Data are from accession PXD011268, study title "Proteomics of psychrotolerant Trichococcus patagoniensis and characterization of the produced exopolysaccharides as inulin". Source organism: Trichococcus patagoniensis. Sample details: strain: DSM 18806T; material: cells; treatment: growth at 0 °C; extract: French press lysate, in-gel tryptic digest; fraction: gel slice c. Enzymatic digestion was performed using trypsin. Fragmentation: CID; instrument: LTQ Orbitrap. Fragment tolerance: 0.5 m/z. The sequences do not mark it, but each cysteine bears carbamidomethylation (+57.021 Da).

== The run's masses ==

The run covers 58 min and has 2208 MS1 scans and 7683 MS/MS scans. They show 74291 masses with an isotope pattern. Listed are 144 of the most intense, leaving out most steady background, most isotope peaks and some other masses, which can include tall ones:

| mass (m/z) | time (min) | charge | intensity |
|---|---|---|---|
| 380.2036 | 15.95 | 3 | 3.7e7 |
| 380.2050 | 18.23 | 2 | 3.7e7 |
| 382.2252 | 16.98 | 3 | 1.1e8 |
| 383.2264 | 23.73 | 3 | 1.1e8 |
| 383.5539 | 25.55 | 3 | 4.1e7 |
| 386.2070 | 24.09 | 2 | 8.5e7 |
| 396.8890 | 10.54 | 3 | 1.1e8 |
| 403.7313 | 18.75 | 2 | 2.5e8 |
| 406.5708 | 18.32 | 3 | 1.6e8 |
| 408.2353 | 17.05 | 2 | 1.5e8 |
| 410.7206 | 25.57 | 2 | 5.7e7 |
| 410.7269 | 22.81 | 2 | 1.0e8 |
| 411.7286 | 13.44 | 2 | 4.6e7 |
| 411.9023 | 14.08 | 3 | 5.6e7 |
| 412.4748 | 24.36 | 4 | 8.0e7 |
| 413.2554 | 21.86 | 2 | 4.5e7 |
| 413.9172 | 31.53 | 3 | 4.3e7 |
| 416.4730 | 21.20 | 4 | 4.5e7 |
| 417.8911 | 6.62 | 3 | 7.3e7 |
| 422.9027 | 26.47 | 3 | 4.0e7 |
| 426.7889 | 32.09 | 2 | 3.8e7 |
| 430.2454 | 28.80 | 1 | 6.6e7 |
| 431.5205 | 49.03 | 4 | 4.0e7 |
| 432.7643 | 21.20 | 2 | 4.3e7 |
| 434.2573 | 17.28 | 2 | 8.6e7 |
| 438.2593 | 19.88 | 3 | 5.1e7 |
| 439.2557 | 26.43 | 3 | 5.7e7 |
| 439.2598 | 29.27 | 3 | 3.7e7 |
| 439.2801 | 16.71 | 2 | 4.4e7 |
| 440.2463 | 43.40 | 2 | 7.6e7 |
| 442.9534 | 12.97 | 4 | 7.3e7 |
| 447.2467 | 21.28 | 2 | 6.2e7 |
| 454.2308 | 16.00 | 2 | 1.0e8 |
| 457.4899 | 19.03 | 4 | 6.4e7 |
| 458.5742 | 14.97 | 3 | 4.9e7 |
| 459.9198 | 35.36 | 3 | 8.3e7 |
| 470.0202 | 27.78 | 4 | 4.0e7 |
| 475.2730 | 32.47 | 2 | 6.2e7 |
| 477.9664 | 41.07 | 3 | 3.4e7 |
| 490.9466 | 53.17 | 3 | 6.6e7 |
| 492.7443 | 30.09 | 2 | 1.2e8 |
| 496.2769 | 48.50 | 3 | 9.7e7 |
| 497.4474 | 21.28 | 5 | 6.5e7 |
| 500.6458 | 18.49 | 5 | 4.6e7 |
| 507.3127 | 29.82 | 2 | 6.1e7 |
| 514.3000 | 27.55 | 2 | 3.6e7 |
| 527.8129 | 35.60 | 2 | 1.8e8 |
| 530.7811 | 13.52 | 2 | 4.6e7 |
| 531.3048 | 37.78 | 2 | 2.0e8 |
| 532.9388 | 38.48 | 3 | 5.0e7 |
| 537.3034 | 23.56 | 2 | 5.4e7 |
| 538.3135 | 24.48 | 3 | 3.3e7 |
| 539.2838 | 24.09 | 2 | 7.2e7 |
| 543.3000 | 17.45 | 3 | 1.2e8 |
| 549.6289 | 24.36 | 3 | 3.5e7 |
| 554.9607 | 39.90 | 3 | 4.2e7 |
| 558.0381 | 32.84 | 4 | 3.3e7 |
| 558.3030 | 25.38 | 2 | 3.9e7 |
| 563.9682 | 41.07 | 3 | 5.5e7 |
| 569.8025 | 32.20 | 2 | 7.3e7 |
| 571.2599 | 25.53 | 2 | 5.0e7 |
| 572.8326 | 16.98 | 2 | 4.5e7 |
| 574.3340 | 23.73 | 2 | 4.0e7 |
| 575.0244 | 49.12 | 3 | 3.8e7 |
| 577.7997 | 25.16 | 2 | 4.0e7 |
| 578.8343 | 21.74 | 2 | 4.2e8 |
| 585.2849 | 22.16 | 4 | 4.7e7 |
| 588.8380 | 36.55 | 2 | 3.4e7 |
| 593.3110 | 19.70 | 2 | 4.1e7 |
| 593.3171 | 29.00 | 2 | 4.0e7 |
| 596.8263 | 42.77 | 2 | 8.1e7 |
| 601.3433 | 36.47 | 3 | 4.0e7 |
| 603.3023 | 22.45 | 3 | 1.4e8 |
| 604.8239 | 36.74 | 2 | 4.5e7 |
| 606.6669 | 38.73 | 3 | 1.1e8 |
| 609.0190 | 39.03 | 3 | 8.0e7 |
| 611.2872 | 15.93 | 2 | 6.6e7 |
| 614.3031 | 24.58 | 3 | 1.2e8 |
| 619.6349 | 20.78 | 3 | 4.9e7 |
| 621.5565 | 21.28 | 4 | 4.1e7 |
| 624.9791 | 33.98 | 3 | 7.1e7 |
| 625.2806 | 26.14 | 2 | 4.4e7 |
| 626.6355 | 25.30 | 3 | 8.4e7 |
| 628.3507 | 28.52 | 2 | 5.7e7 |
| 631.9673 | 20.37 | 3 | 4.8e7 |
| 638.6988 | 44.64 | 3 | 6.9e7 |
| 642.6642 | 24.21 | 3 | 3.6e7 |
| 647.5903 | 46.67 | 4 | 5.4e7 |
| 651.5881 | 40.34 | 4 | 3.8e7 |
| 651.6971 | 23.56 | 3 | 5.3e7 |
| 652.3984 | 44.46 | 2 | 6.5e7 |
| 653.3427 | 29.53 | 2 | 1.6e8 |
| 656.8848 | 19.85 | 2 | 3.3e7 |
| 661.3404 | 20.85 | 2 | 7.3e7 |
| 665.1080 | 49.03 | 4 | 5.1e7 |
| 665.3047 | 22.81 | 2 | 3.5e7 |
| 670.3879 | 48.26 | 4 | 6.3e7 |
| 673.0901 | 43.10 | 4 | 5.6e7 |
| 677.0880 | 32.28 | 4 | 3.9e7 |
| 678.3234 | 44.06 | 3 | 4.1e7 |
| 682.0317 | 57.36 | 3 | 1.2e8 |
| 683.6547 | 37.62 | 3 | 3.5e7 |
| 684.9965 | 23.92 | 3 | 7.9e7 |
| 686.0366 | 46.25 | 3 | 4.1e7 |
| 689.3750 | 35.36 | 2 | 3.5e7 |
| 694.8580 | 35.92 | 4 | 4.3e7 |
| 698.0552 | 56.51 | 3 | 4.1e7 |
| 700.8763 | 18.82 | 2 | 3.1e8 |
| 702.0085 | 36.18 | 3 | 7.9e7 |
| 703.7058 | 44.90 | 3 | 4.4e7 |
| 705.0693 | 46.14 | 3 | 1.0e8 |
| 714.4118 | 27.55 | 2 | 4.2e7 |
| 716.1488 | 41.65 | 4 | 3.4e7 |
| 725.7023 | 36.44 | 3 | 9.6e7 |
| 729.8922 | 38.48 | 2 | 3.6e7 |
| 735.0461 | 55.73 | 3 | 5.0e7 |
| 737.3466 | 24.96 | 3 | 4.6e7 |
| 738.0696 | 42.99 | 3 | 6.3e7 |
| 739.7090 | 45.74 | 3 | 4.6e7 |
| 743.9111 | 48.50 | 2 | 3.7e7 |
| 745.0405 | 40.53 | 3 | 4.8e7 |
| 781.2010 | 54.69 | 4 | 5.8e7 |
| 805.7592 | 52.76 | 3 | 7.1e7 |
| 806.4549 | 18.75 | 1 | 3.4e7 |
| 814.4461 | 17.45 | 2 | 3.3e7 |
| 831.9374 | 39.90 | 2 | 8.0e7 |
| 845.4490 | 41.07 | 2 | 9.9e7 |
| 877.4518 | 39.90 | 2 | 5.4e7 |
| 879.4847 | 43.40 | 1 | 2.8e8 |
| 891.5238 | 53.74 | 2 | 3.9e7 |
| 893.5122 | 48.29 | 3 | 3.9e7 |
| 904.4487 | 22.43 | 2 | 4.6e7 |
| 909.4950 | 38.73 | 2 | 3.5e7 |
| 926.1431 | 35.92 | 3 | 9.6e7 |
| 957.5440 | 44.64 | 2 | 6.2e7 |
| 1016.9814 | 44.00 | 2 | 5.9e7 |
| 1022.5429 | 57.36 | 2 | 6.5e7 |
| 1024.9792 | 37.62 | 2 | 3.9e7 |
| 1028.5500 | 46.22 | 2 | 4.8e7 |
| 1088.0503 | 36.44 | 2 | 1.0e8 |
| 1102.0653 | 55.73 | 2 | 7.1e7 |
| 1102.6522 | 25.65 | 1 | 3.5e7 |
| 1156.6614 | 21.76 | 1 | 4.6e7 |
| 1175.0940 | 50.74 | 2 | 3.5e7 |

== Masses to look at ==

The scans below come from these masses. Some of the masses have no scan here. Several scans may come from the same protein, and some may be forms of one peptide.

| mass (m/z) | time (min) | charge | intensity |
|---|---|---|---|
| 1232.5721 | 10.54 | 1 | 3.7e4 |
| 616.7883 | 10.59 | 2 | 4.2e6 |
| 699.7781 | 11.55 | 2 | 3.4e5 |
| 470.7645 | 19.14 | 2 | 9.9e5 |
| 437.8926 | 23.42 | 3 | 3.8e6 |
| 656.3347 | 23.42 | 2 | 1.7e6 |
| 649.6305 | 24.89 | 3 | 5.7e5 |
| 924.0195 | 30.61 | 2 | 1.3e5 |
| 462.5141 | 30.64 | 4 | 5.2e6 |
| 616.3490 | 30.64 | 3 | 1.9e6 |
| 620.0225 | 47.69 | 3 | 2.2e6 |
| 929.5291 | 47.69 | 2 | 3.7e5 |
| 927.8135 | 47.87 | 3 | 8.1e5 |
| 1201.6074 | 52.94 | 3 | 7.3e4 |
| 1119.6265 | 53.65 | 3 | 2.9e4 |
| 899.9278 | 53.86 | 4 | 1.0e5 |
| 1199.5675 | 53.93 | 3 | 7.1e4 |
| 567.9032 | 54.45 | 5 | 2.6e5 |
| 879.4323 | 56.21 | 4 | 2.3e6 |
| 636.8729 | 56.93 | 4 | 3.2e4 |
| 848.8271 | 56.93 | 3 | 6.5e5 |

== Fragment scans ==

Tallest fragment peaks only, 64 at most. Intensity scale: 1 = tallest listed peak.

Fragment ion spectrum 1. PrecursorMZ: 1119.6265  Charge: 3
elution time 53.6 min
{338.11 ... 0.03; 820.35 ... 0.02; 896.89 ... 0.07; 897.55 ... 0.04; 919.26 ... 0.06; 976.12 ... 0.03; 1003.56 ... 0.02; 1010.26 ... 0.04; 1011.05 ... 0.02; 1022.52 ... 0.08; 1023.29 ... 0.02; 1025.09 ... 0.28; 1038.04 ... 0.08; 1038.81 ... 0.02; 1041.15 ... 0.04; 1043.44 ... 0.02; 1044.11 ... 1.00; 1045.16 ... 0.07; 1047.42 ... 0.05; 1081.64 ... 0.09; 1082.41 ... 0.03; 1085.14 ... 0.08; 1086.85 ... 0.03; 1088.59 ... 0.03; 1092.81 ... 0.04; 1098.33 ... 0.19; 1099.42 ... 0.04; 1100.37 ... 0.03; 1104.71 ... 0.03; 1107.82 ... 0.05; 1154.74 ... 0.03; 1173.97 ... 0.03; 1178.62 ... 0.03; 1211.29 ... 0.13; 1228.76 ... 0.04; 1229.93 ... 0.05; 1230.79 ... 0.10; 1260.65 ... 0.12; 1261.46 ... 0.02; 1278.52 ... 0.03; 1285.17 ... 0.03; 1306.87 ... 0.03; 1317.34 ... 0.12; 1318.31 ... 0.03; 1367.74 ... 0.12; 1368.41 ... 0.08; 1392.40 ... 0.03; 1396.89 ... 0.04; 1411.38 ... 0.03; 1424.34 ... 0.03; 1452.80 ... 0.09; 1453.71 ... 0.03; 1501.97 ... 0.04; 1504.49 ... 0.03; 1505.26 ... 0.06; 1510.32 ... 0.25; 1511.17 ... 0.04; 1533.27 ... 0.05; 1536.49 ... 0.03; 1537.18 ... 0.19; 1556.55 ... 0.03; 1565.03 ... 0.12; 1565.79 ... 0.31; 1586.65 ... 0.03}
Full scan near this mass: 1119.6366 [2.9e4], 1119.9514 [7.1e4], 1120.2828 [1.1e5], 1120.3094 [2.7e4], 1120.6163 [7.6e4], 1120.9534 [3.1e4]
Fragment matches: 338.11 y2 | 897.55 y7 | 919.26 y15++ | 1041.15 y17++ | 1154.74 y19++ | 1211.29 y20++ | 1260.65 y21++ | 1317.34 y22++ | 1367.74 y23++ | 1424.34 y24++ | 1537.18 y27++ | 1025.09 y27+++ | 1565.79 y28++ | 1081.64 y29+++ | 1230.79 b23++ | 1510.32 b28++ | 1038.04 y28-H2O+++ | 1044.11 y28+++ or b20-H2O++ | 1452.80 y25++ or b27++
Match: NIGPAGLTIVIVKEDLIQTENKLPSM[+15.9949]LDYR
Chance of being right: 90%

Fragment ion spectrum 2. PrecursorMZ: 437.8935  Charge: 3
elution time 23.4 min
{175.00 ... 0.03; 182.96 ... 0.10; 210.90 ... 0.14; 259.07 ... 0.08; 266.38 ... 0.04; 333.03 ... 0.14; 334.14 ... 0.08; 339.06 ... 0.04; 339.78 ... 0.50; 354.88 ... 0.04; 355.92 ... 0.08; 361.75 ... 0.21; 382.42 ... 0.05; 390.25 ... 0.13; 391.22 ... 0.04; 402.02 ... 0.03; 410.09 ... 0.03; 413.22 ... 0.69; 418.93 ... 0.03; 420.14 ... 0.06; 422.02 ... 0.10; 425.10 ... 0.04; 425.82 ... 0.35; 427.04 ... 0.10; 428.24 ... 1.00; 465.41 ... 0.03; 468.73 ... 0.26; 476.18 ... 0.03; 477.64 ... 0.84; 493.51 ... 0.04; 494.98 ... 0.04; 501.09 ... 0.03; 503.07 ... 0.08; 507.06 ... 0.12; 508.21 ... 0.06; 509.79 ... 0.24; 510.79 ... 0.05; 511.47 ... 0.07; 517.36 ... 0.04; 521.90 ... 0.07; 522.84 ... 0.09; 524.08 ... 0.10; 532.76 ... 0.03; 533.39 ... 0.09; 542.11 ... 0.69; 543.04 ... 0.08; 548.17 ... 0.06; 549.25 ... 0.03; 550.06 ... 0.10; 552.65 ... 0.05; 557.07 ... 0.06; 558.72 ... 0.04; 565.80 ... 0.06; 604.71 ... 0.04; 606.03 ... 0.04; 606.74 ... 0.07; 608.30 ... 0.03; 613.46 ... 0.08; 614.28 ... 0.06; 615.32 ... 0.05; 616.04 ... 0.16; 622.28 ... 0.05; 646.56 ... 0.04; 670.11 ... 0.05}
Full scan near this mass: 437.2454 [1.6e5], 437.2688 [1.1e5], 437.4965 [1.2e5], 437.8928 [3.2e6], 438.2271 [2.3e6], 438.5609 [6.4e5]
Fragment matches: 339.78 y6++ | 413.22 y7++ | 477.64 y8++ | 542.11 y9++ | 468.73 y8-H2O++ | 533.39 y9-H2O++
Match: EVEEFFAKGQK
Chance of being right: 95%

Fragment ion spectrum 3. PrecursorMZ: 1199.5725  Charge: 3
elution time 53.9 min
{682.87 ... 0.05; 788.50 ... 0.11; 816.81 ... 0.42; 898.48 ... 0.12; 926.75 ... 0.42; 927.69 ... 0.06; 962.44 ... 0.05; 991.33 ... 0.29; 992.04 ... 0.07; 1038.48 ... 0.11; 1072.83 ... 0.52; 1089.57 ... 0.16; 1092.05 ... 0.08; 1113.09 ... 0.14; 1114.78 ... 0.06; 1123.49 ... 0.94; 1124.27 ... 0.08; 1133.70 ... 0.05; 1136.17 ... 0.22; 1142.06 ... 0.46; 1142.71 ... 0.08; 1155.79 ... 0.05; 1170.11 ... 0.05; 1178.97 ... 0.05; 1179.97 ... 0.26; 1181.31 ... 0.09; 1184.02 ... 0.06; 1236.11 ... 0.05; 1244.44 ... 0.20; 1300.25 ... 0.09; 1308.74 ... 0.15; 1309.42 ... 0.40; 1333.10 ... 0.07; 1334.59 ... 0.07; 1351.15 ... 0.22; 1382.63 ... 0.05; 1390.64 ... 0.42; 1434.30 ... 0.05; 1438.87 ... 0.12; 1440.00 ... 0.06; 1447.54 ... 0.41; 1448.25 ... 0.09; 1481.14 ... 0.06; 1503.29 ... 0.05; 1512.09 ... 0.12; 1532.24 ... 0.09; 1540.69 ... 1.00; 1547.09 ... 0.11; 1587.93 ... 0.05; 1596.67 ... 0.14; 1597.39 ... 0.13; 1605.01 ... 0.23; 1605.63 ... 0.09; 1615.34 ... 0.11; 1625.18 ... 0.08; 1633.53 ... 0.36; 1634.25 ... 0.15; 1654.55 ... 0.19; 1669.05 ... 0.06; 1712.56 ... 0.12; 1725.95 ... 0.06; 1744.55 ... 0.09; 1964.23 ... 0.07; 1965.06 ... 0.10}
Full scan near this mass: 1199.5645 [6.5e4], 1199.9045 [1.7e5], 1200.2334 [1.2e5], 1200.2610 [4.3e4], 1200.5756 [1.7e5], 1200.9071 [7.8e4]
Fragment matches: 1038.48 y9 | 682.87 y13++ | 788.50 y15++ | 816.81 y16++ | 898.48 y17++ | 926.75 y18++ | 991.33 y19++ | 1072.83 y20++ | 1123.49 y21++ | 1179.97 y22++ | 1244.44 y23++ | 1309.42 y24++ | 1390.64 y25++ | 1447.54 y26++ | 1512.09 y27++ | 1540.69 y28++ | 1605.01 y29++ | 1633.53 y30++ | 1089.57 y30+++ | 1744.55 b16 | 1547.09 b30++ | 1597.39 b31++ | 1654.55 b32++ | 1114.78 y21-H2O++ | 1300.25 y24-H2O++ | 1438.87 y26-H2O++ | 1503.29 y27-H2O++ | 962.44 b10-H2O | 1334.59 b13-NH3 | 1481.14 b29-H2O++ | 1965.06 y19-NH3 or b18
Match: ATSAGEGENYEEITYEGYGPNGVAVLVHALTDNR
Chance of being right: 99%

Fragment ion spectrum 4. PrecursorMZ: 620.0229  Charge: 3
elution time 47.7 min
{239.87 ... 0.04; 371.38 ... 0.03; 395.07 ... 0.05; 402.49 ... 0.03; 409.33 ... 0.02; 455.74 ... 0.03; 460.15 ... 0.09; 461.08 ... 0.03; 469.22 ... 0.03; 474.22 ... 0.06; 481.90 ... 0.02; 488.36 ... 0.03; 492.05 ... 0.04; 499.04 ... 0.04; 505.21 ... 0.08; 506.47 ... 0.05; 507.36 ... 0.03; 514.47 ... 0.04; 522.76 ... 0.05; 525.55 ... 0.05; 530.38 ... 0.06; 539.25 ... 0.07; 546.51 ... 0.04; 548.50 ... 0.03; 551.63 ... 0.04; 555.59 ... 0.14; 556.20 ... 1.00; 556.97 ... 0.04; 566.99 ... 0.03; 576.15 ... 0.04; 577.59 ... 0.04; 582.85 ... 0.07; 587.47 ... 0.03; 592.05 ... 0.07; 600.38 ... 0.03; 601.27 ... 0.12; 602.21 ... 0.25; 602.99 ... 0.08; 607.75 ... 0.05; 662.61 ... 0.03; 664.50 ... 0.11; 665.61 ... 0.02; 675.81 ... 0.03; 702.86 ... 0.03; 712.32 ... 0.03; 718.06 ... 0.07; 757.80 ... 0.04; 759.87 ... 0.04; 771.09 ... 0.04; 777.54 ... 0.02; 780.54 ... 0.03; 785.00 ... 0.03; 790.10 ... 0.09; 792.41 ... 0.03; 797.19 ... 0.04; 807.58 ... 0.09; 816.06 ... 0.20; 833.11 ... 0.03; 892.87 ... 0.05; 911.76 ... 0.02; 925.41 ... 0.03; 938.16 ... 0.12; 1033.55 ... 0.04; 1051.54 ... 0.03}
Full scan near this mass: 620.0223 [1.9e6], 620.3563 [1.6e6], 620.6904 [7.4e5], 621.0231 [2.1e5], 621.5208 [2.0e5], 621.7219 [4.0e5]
Fragment matches: 530.38 y4
Match: IILPDATTLLNYQLNR
Chance of being right: 90%

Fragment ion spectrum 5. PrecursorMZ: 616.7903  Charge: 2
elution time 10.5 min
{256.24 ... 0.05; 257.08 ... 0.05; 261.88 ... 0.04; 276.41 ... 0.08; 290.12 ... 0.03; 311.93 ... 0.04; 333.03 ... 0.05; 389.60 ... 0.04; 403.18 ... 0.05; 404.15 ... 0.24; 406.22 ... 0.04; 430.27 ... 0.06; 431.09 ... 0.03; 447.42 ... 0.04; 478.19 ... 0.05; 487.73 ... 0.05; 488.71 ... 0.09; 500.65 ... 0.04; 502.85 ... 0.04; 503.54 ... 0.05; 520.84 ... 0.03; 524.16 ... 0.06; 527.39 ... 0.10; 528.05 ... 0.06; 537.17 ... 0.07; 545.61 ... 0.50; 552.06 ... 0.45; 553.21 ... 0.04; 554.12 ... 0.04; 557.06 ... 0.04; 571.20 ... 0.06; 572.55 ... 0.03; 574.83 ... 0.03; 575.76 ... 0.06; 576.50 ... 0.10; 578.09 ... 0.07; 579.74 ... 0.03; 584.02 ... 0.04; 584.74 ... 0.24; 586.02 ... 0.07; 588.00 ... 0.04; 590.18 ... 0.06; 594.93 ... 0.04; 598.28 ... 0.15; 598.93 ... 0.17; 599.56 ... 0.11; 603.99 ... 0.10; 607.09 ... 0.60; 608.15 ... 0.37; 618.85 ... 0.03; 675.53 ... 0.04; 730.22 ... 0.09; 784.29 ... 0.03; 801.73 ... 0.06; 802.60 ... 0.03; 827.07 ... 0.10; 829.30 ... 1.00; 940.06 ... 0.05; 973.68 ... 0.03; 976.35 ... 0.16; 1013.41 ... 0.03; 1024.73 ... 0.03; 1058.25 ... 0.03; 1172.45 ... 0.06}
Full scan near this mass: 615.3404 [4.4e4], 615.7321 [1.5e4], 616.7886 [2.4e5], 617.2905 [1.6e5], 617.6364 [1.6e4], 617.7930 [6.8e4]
Fragment matches: 829.30 y7 | 976.35 y8 | 488.71 y8++ | 545.61 y9++ | 257.08 b3 | 404.15 b4 | 730.22 b7 | 598.28 b6-NH3
Match: AANM[+15.9949]PNDNITR
Chance of being right: 99%

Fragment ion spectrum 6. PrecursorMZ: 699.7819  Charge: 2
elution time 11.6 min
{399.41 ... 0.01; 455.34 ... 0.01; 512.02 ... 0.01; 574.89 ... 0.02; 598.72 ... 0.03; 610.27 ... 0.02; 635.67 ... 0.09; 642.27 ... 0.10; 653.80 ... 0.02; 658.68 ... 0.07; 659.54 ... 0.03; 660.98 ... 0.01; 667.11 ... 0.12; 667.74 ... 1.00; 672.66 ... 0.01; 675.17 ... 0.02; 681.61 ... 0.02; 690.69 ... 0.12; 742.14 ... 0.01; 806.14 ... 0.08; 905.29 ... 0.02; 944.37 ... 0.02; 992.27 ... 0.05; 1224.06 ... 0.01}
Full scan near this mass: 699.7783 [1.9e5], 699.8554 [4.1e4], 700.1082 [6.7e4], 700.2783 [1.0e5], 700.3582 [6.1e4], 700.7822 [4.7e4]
Fragment matches: 675.17 y5 | 806.14 y6 | 905.29 y7 | 992.27 y8 | 598.72 y10++ | 642.27 y11++ | 690.69 p-H2O++
Match: DSGM[+15.9949]SVMEM[+15.9949]SHR
Chance of being right: 60%
Also possible: DSGM[+15.9949]SVM[+15.9949]EMSHR, 35%

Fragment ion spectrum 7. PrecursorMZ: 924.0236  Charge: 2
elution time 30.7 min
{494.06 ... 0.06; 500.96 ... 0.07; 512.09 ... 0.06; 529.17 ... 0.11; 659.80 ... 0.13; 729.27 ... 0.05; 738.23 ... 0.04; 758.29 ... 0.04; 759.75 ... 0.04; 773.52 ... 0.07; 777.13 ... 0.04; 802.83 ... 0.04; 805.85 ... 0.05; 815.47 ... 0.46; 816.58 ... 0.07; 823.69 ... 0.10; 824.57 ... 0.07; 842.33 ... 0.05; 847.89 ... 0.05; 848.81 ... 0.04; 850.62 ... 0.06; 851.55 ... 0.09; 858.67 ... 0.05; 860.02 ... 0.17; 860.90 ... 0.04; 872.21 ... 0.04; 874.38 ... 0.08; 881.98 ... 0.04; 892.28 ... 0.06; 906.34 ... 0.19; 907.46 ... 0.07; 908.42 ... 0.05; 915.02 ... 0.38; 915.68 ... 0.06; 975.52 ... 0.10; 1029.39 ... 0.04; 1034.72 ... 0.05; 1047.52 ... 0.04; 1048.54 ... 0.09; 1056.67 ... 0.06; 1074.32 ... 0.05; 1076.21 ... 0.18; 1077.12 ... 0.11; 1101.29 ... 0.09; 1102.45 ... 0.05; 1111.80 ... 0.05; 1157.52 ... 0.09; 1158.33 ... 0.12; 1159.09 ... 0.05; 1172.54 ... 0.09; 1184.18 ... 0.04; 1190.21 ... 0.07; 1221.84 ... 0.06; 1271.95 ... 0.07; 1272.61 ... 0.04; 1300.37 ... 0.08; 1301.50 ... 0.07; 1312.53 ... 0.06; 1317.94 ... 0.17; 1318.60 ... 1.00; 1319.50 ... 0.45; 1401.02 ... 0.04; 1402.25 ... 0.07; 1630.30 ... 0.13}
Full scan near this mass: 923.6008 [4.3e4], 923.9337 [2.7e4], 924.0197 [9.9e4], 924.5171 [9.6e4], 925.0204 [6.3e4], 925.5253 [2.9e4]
Fragment matches: 874.38 y8 | 975.52 y9 | 1318.60 y12 | 659.80 y12++ | 823.69 y15++ | 529.17 b5 | 1158.33 b11 | 815.47 b15++ | 512.09 b5-NH3 | 915.02 p-H2O++ | 1319.50 y12 iso1
Match: SLTNIPFVTGKKDLDAK
Chance of being right: 99%

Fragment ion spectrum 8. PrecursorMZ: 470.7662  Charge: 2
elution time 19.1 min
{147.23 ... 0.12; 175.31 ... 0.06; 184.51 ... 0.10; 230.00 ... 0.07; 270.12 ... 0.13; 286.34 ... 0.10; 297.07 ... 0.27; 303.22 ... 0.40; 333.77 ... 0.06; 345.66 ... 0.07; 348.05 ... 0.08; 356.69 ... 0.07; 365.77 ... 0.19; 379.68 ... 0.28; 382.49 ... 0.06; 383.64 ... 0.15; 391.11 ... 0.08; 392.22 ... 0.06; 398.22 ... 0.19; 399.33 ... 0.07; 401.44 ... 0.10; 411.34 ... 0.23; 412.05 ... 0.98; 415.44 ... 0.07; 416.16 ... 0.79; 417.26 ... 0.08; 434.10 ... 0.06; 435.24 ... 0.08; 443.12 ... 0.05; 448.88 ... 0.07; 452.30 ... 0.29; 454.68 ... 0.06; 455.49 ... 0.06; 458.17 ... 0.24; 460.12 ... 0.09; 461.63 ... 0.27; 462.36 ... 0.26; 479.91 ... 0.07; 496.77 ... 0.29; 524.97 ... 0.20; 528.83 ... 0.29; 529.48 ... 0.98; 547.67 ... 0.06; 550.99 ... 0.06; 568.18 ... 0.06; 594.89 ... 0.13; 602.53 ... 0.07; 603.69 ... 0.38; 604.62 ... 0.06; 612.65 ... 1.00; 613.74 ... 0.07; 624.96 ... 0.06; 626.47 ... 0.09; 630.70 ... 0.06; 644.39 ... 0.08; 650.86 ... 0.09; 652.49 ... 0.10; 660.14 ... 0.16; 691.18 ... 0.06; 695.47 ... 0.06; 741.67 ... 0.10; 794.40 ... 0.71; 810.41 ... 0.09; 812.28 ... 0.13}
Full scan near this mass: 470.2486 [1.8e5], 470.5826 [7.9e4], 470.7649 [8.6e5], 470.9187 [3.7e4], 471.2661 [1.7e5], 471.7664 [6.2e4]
Fragment matches: 147.23 y1 | 303.22 y2 | 416.16 y3 | 529.48 y4 | 644.39 y5 | 379.68 y6++ | 297.07 b3 | 412.05 b4 | 794.40 b7 | 398.22 y3-H2O | 626.47 y5-H2O | 461.63 p-H2O++ | 417.26 y3 iso1
Match: [-17.0265]-QANDILRK
Chance of being right: 99%

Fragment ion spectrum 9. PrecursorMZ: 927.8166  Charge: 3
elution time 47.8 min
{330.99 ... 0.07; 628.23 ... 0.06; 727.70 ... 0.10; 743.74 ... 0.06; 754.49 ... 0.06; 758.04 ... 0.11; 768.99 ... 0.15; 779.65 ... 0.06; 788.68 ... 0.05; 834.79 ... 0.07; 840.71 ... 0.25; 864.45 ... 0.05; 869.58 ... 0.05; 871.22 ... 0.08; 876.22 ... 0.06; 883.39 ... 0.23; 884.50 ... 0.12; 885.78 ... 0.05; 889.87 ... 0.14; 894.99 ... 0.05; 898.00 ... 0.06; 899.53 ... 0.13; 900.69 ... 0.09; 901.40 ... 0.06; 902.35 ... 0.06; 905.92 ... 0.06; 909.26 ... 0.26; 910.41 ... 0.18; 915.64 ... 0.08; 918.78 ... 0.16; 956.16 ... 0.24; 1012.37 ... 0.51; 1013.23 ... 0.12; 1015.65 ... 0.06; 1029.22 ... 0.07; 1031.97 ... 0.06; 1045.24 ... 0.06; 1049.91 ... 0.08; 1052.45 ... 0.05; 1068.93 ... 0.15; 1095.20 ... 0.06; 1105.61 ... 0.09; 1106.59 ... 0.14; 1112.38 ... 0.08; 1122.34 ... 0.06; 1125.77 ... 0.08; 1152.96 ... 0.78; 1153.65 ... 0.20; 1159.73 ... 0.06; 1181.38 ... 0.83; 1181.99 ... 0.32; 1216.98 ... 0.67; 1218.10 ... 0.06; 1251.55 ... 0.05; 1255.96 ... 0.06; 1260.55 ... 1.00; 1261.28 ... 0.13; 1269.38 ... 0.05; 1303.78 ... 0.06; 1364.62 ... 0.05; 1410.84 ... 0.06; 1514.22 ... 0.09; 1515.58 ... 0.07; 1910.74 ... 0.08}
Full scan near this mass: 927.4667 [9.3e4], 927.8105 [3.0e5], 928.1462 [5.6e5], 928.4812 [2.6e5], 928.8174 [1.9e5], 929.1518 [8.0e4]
Fragment matches: 901.40 y7 | 1910.74 y16 | 956.16 y16++ | 1012.37 y17++ | 1068.93 y18++ | 1152.96 y20++ | 1181.38 y21++ | 1216.98 y22++ | 1260.55 y23++ | 889.87 y24+++ | 871.22 b9 | 883.39 y7-H2O | 1251.55 y23-H2O++ | 628.23 b7-NH3 | 754.49 b15-H2O++ | 884.50 y7-H2O iso1
Match: NFSAGPAILPESVLEKVQSEM[+15.9949]LSYR
Chance of being right: 90%

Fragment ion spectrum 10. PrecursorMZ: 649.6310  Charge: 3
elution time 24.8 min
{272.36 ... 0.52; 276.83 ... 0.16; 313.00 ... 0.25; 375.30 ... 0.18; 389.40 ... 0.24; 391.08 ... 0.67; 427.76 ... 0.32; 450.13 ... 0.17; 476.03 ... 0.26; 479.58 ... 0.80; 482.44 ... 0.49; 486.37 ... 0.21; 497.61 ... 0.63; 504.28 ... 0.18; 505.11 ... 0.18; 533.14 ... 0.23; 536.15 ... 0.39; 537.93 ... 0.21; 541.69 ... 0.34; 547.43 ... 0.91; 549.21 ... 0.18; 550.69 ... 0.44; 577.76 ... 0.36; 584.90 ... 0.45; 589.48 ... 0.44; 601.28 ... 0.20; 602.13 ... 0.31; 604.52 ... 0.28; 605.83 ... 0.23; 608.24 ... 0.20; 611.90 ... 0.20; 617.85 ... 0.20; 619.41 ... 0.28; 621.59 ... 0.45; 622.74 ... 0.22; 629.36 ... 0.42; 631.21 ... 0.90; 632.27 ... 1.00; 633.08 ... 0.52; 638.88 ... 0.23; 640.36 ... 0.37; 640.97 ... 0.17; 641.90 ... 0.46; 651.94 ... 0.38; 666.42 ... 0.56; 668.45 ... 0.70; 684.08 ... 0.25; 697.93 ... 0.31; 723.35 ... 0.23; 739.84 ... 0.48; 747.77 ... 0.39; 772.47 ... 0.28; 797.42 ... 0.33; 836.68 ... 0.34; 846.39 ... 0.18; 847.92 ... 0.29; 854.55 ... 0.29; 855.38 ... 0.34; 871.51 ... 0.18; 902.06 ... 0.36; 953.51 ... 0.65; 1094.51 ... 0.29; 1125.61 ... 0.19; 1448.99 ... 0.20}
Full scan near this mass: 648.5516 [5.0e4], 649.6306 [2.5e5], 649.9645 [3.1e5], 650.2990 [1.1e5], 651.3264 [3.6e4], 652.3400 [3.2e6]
Fragment matches: 668.45 y5 | 854.55 y6 | 427.76 y6++ | 953.51 y7 | 541.69 y8++ | 577.76 y9++ | 497.61 b8++ | 547.43 b9++ | 640.36 b10++ | 684.08 b11++ | 619.41 a5
Match: YTRPEM[+15.9949]AEVWSEYNR
Chance of being right: 90%

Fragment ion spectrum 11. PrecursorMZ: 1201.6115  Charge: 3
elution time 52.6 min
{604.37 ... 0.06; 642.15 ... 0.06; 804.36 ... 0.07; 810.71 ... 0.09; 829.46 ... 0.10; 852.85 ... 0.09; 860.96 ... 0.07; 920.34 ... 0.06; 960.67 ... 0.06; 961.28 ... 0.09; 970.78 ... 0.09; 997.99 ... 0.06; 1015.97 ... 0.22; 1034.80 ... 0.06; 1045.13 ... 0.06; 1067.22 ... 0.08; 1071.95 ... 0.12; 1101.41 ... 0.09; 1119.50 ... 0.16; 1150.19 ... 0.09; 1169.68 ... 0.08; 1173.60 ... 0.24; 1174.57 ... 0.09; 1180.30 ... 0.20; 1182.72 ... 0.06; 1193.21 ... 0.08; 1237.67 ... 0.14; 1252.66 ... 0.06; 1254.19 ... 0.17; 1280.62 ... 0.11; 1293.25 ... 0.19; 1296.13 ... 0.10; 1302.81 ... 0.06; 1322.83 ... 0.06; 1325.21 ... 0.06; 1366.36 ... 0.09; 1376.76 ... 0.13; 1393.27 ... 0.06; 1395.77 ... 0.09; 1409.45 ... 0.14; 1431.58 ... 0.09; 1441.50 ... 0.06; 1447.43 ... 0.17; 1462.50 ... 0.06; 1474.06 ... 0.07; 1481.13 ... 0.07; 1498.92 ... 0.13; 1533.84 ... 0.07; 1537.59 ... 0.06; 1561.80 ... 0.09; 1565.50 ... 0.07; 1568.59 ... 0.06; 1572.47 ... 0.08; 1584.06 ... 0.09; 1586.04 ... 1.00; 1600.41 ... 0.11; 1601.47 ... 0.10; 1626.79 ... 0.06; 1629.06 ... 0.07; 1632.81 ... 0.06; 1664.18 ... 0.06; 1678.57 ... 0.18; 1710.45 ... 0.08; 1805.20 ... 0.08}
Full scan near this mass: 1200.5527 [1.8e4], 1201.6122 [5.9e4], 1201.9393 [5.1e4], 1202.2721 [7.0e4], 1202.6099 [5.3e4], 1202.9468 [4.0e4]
Fragment matches: 920.34 y9 | 1182.72 y11 | 1395.77 y13 | 1015.97 y18++ | 1431.58 y26++ | 1481.13 y27++ | 1586.04 y29++ | 1565.50 b28++
Match: FVNAPIVADMSSNILSNRYDVNDFGLIYAGAQK
Chance of being right: 90%

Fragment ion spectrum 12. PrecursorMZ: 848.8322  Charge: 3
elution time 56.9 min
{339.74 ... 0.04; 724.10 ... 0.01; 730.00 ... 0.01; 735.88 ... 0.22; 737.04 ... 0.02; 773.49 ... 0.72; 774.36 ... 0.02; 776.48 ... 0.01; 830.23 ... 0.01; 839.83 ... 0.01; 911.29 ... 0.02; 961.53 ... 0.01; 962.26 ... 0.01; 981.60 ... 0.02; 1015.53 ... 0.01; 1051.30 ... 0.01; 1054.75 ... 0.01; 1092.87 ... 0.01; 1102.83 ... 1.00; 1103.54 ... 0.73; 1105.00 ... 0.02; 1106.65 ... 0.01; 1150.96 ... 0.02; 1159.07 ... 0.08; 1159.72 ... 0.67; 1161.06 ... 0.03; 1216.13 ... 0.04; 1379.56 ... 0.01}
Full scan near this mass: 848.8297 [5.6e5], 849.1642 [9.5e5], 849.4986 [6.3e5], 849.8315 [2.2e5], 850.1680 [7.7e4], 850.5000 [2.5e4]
Fragment matches: 1102.83 y19++ | 735.88 y19+++ | 1159.72 y20++ | 773.49 y20+++ | 1216.13 y21++
Match: IILPDATTLLNYQLNRFANIIK
Chance of being right: 90%

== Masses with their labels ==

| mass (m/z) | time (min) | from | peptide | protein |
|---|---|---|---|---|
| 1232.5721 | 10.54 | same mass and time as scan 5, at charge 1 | AANM[+15.9949]PNDNITR | Probable transcriptional regulatory protein C8U37_109109 (A0A2T5IKK8) |
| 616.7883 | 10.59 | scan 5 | AANM[+15.9949]PNDNITR | Probable transcriptional regulatory protein C8U37_109109 (A0A2T5IKK8) |
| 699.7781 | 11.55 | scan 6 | DSGM[+15.9949]SVMEM[+15.9949]SHR (site uncertain) | serC |
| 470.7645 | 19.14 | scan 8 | [-17.0265]-QANDILRK | Adenylosuccinate lyase (A0A2T5IIG7) |
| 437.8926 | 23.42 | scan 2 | EVEEFFAKGQK | Adenylosuccinate lyase (A0A2T5IIG7) |
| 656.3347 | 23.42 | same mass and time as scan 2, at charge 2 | EVEEFFAKGQK | Adenylosuccinate lyase (A0A2T5IIG7) |
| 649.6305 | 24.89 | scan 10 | YTRPEM[+15.9949]AEVWSEYNR | Adenylosuccinate lyase (A0A2T5IIG7) |
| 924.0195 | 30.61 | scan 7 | SLTNIPFVTGKKDLDAK | serC |
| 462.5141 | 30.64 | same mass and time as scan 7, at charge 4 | SLTNIPFVTGKKDLDAK | serC |
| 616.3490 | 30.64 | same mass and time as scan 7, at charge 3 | SLTNIPFVTGKKDLDAK | serC |
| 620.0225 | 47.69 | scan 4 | IILPDATTLLNYQLNR | Adenylosuccinate lyase (A0A2T5IIG7) |
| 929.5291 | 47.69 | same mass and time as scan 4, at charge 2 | IILPDATTLLNYQLNR | Adenylosuccinate lyase (A0A2T5IIG7) |
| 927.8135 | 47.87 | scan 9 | NFSAGPAILPESVLEKVQSEM[+15.9949]LSYR | serC |
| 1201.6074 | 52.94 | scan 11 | FVNAPIVADMSSNILSNRYDVNDFGLIYAGAQK | serC |
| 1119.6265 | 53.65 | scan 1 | NIGPAGLTIVIVKEDLIQTENKLPSM[+15.9949]LDYR | serC |
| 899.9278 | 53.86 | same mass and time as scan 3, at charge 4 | ATSAGEGENYEEITYEGYGPNGVAVLVHALTDNR | Probable transcriptional regulatory protein C8U37_109109 (A0A2T5IKK8) |
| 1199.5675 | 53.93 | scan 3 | ATSAGEGENYEEITYEGYGPNGVAVLVHALTDNR | Probable transcriptional regulatory protein C8U37_109109 (A0A2T5IKK8) |
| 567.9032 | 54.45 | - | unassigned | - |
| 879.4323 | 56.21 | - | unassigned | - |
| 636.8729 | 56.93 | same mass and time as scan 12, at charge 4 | IILPDATTLLNYQLNRFANIIK | Adenylosuccinate lyase (A0A2T5IIG7) |
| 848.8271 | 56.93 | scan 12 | IILPDATTLLNYQLNRFANIIK | Adenylosuccinate lyase (A0A2T5IIG7) |

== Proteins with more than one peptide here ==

- Scans 1, 6, 7, 9 and 11: 5 peptides of Phosphoserine aminotransferase (serC, A0A2T5IN74). These scans cover residues 6-42, 163-225 and 292-308 of its 361 residues.
- Scans 2, 4, 8, 10 and 12: 5 peptides of Adenylosuccinate lyase (C8U37_11340, A0A2T5IIG7). These scans cover residues 5-19, 108-115, 250-260 and 311-332 of its 432 residues.
- Scans 3 and 5: 2 peptides of Probable transcriptional regulatory protein C8U37_109109 (C8U37_109109, A0A2T5IKK8). These scans cover residues 58-68 and 73-106 of its 245 residues.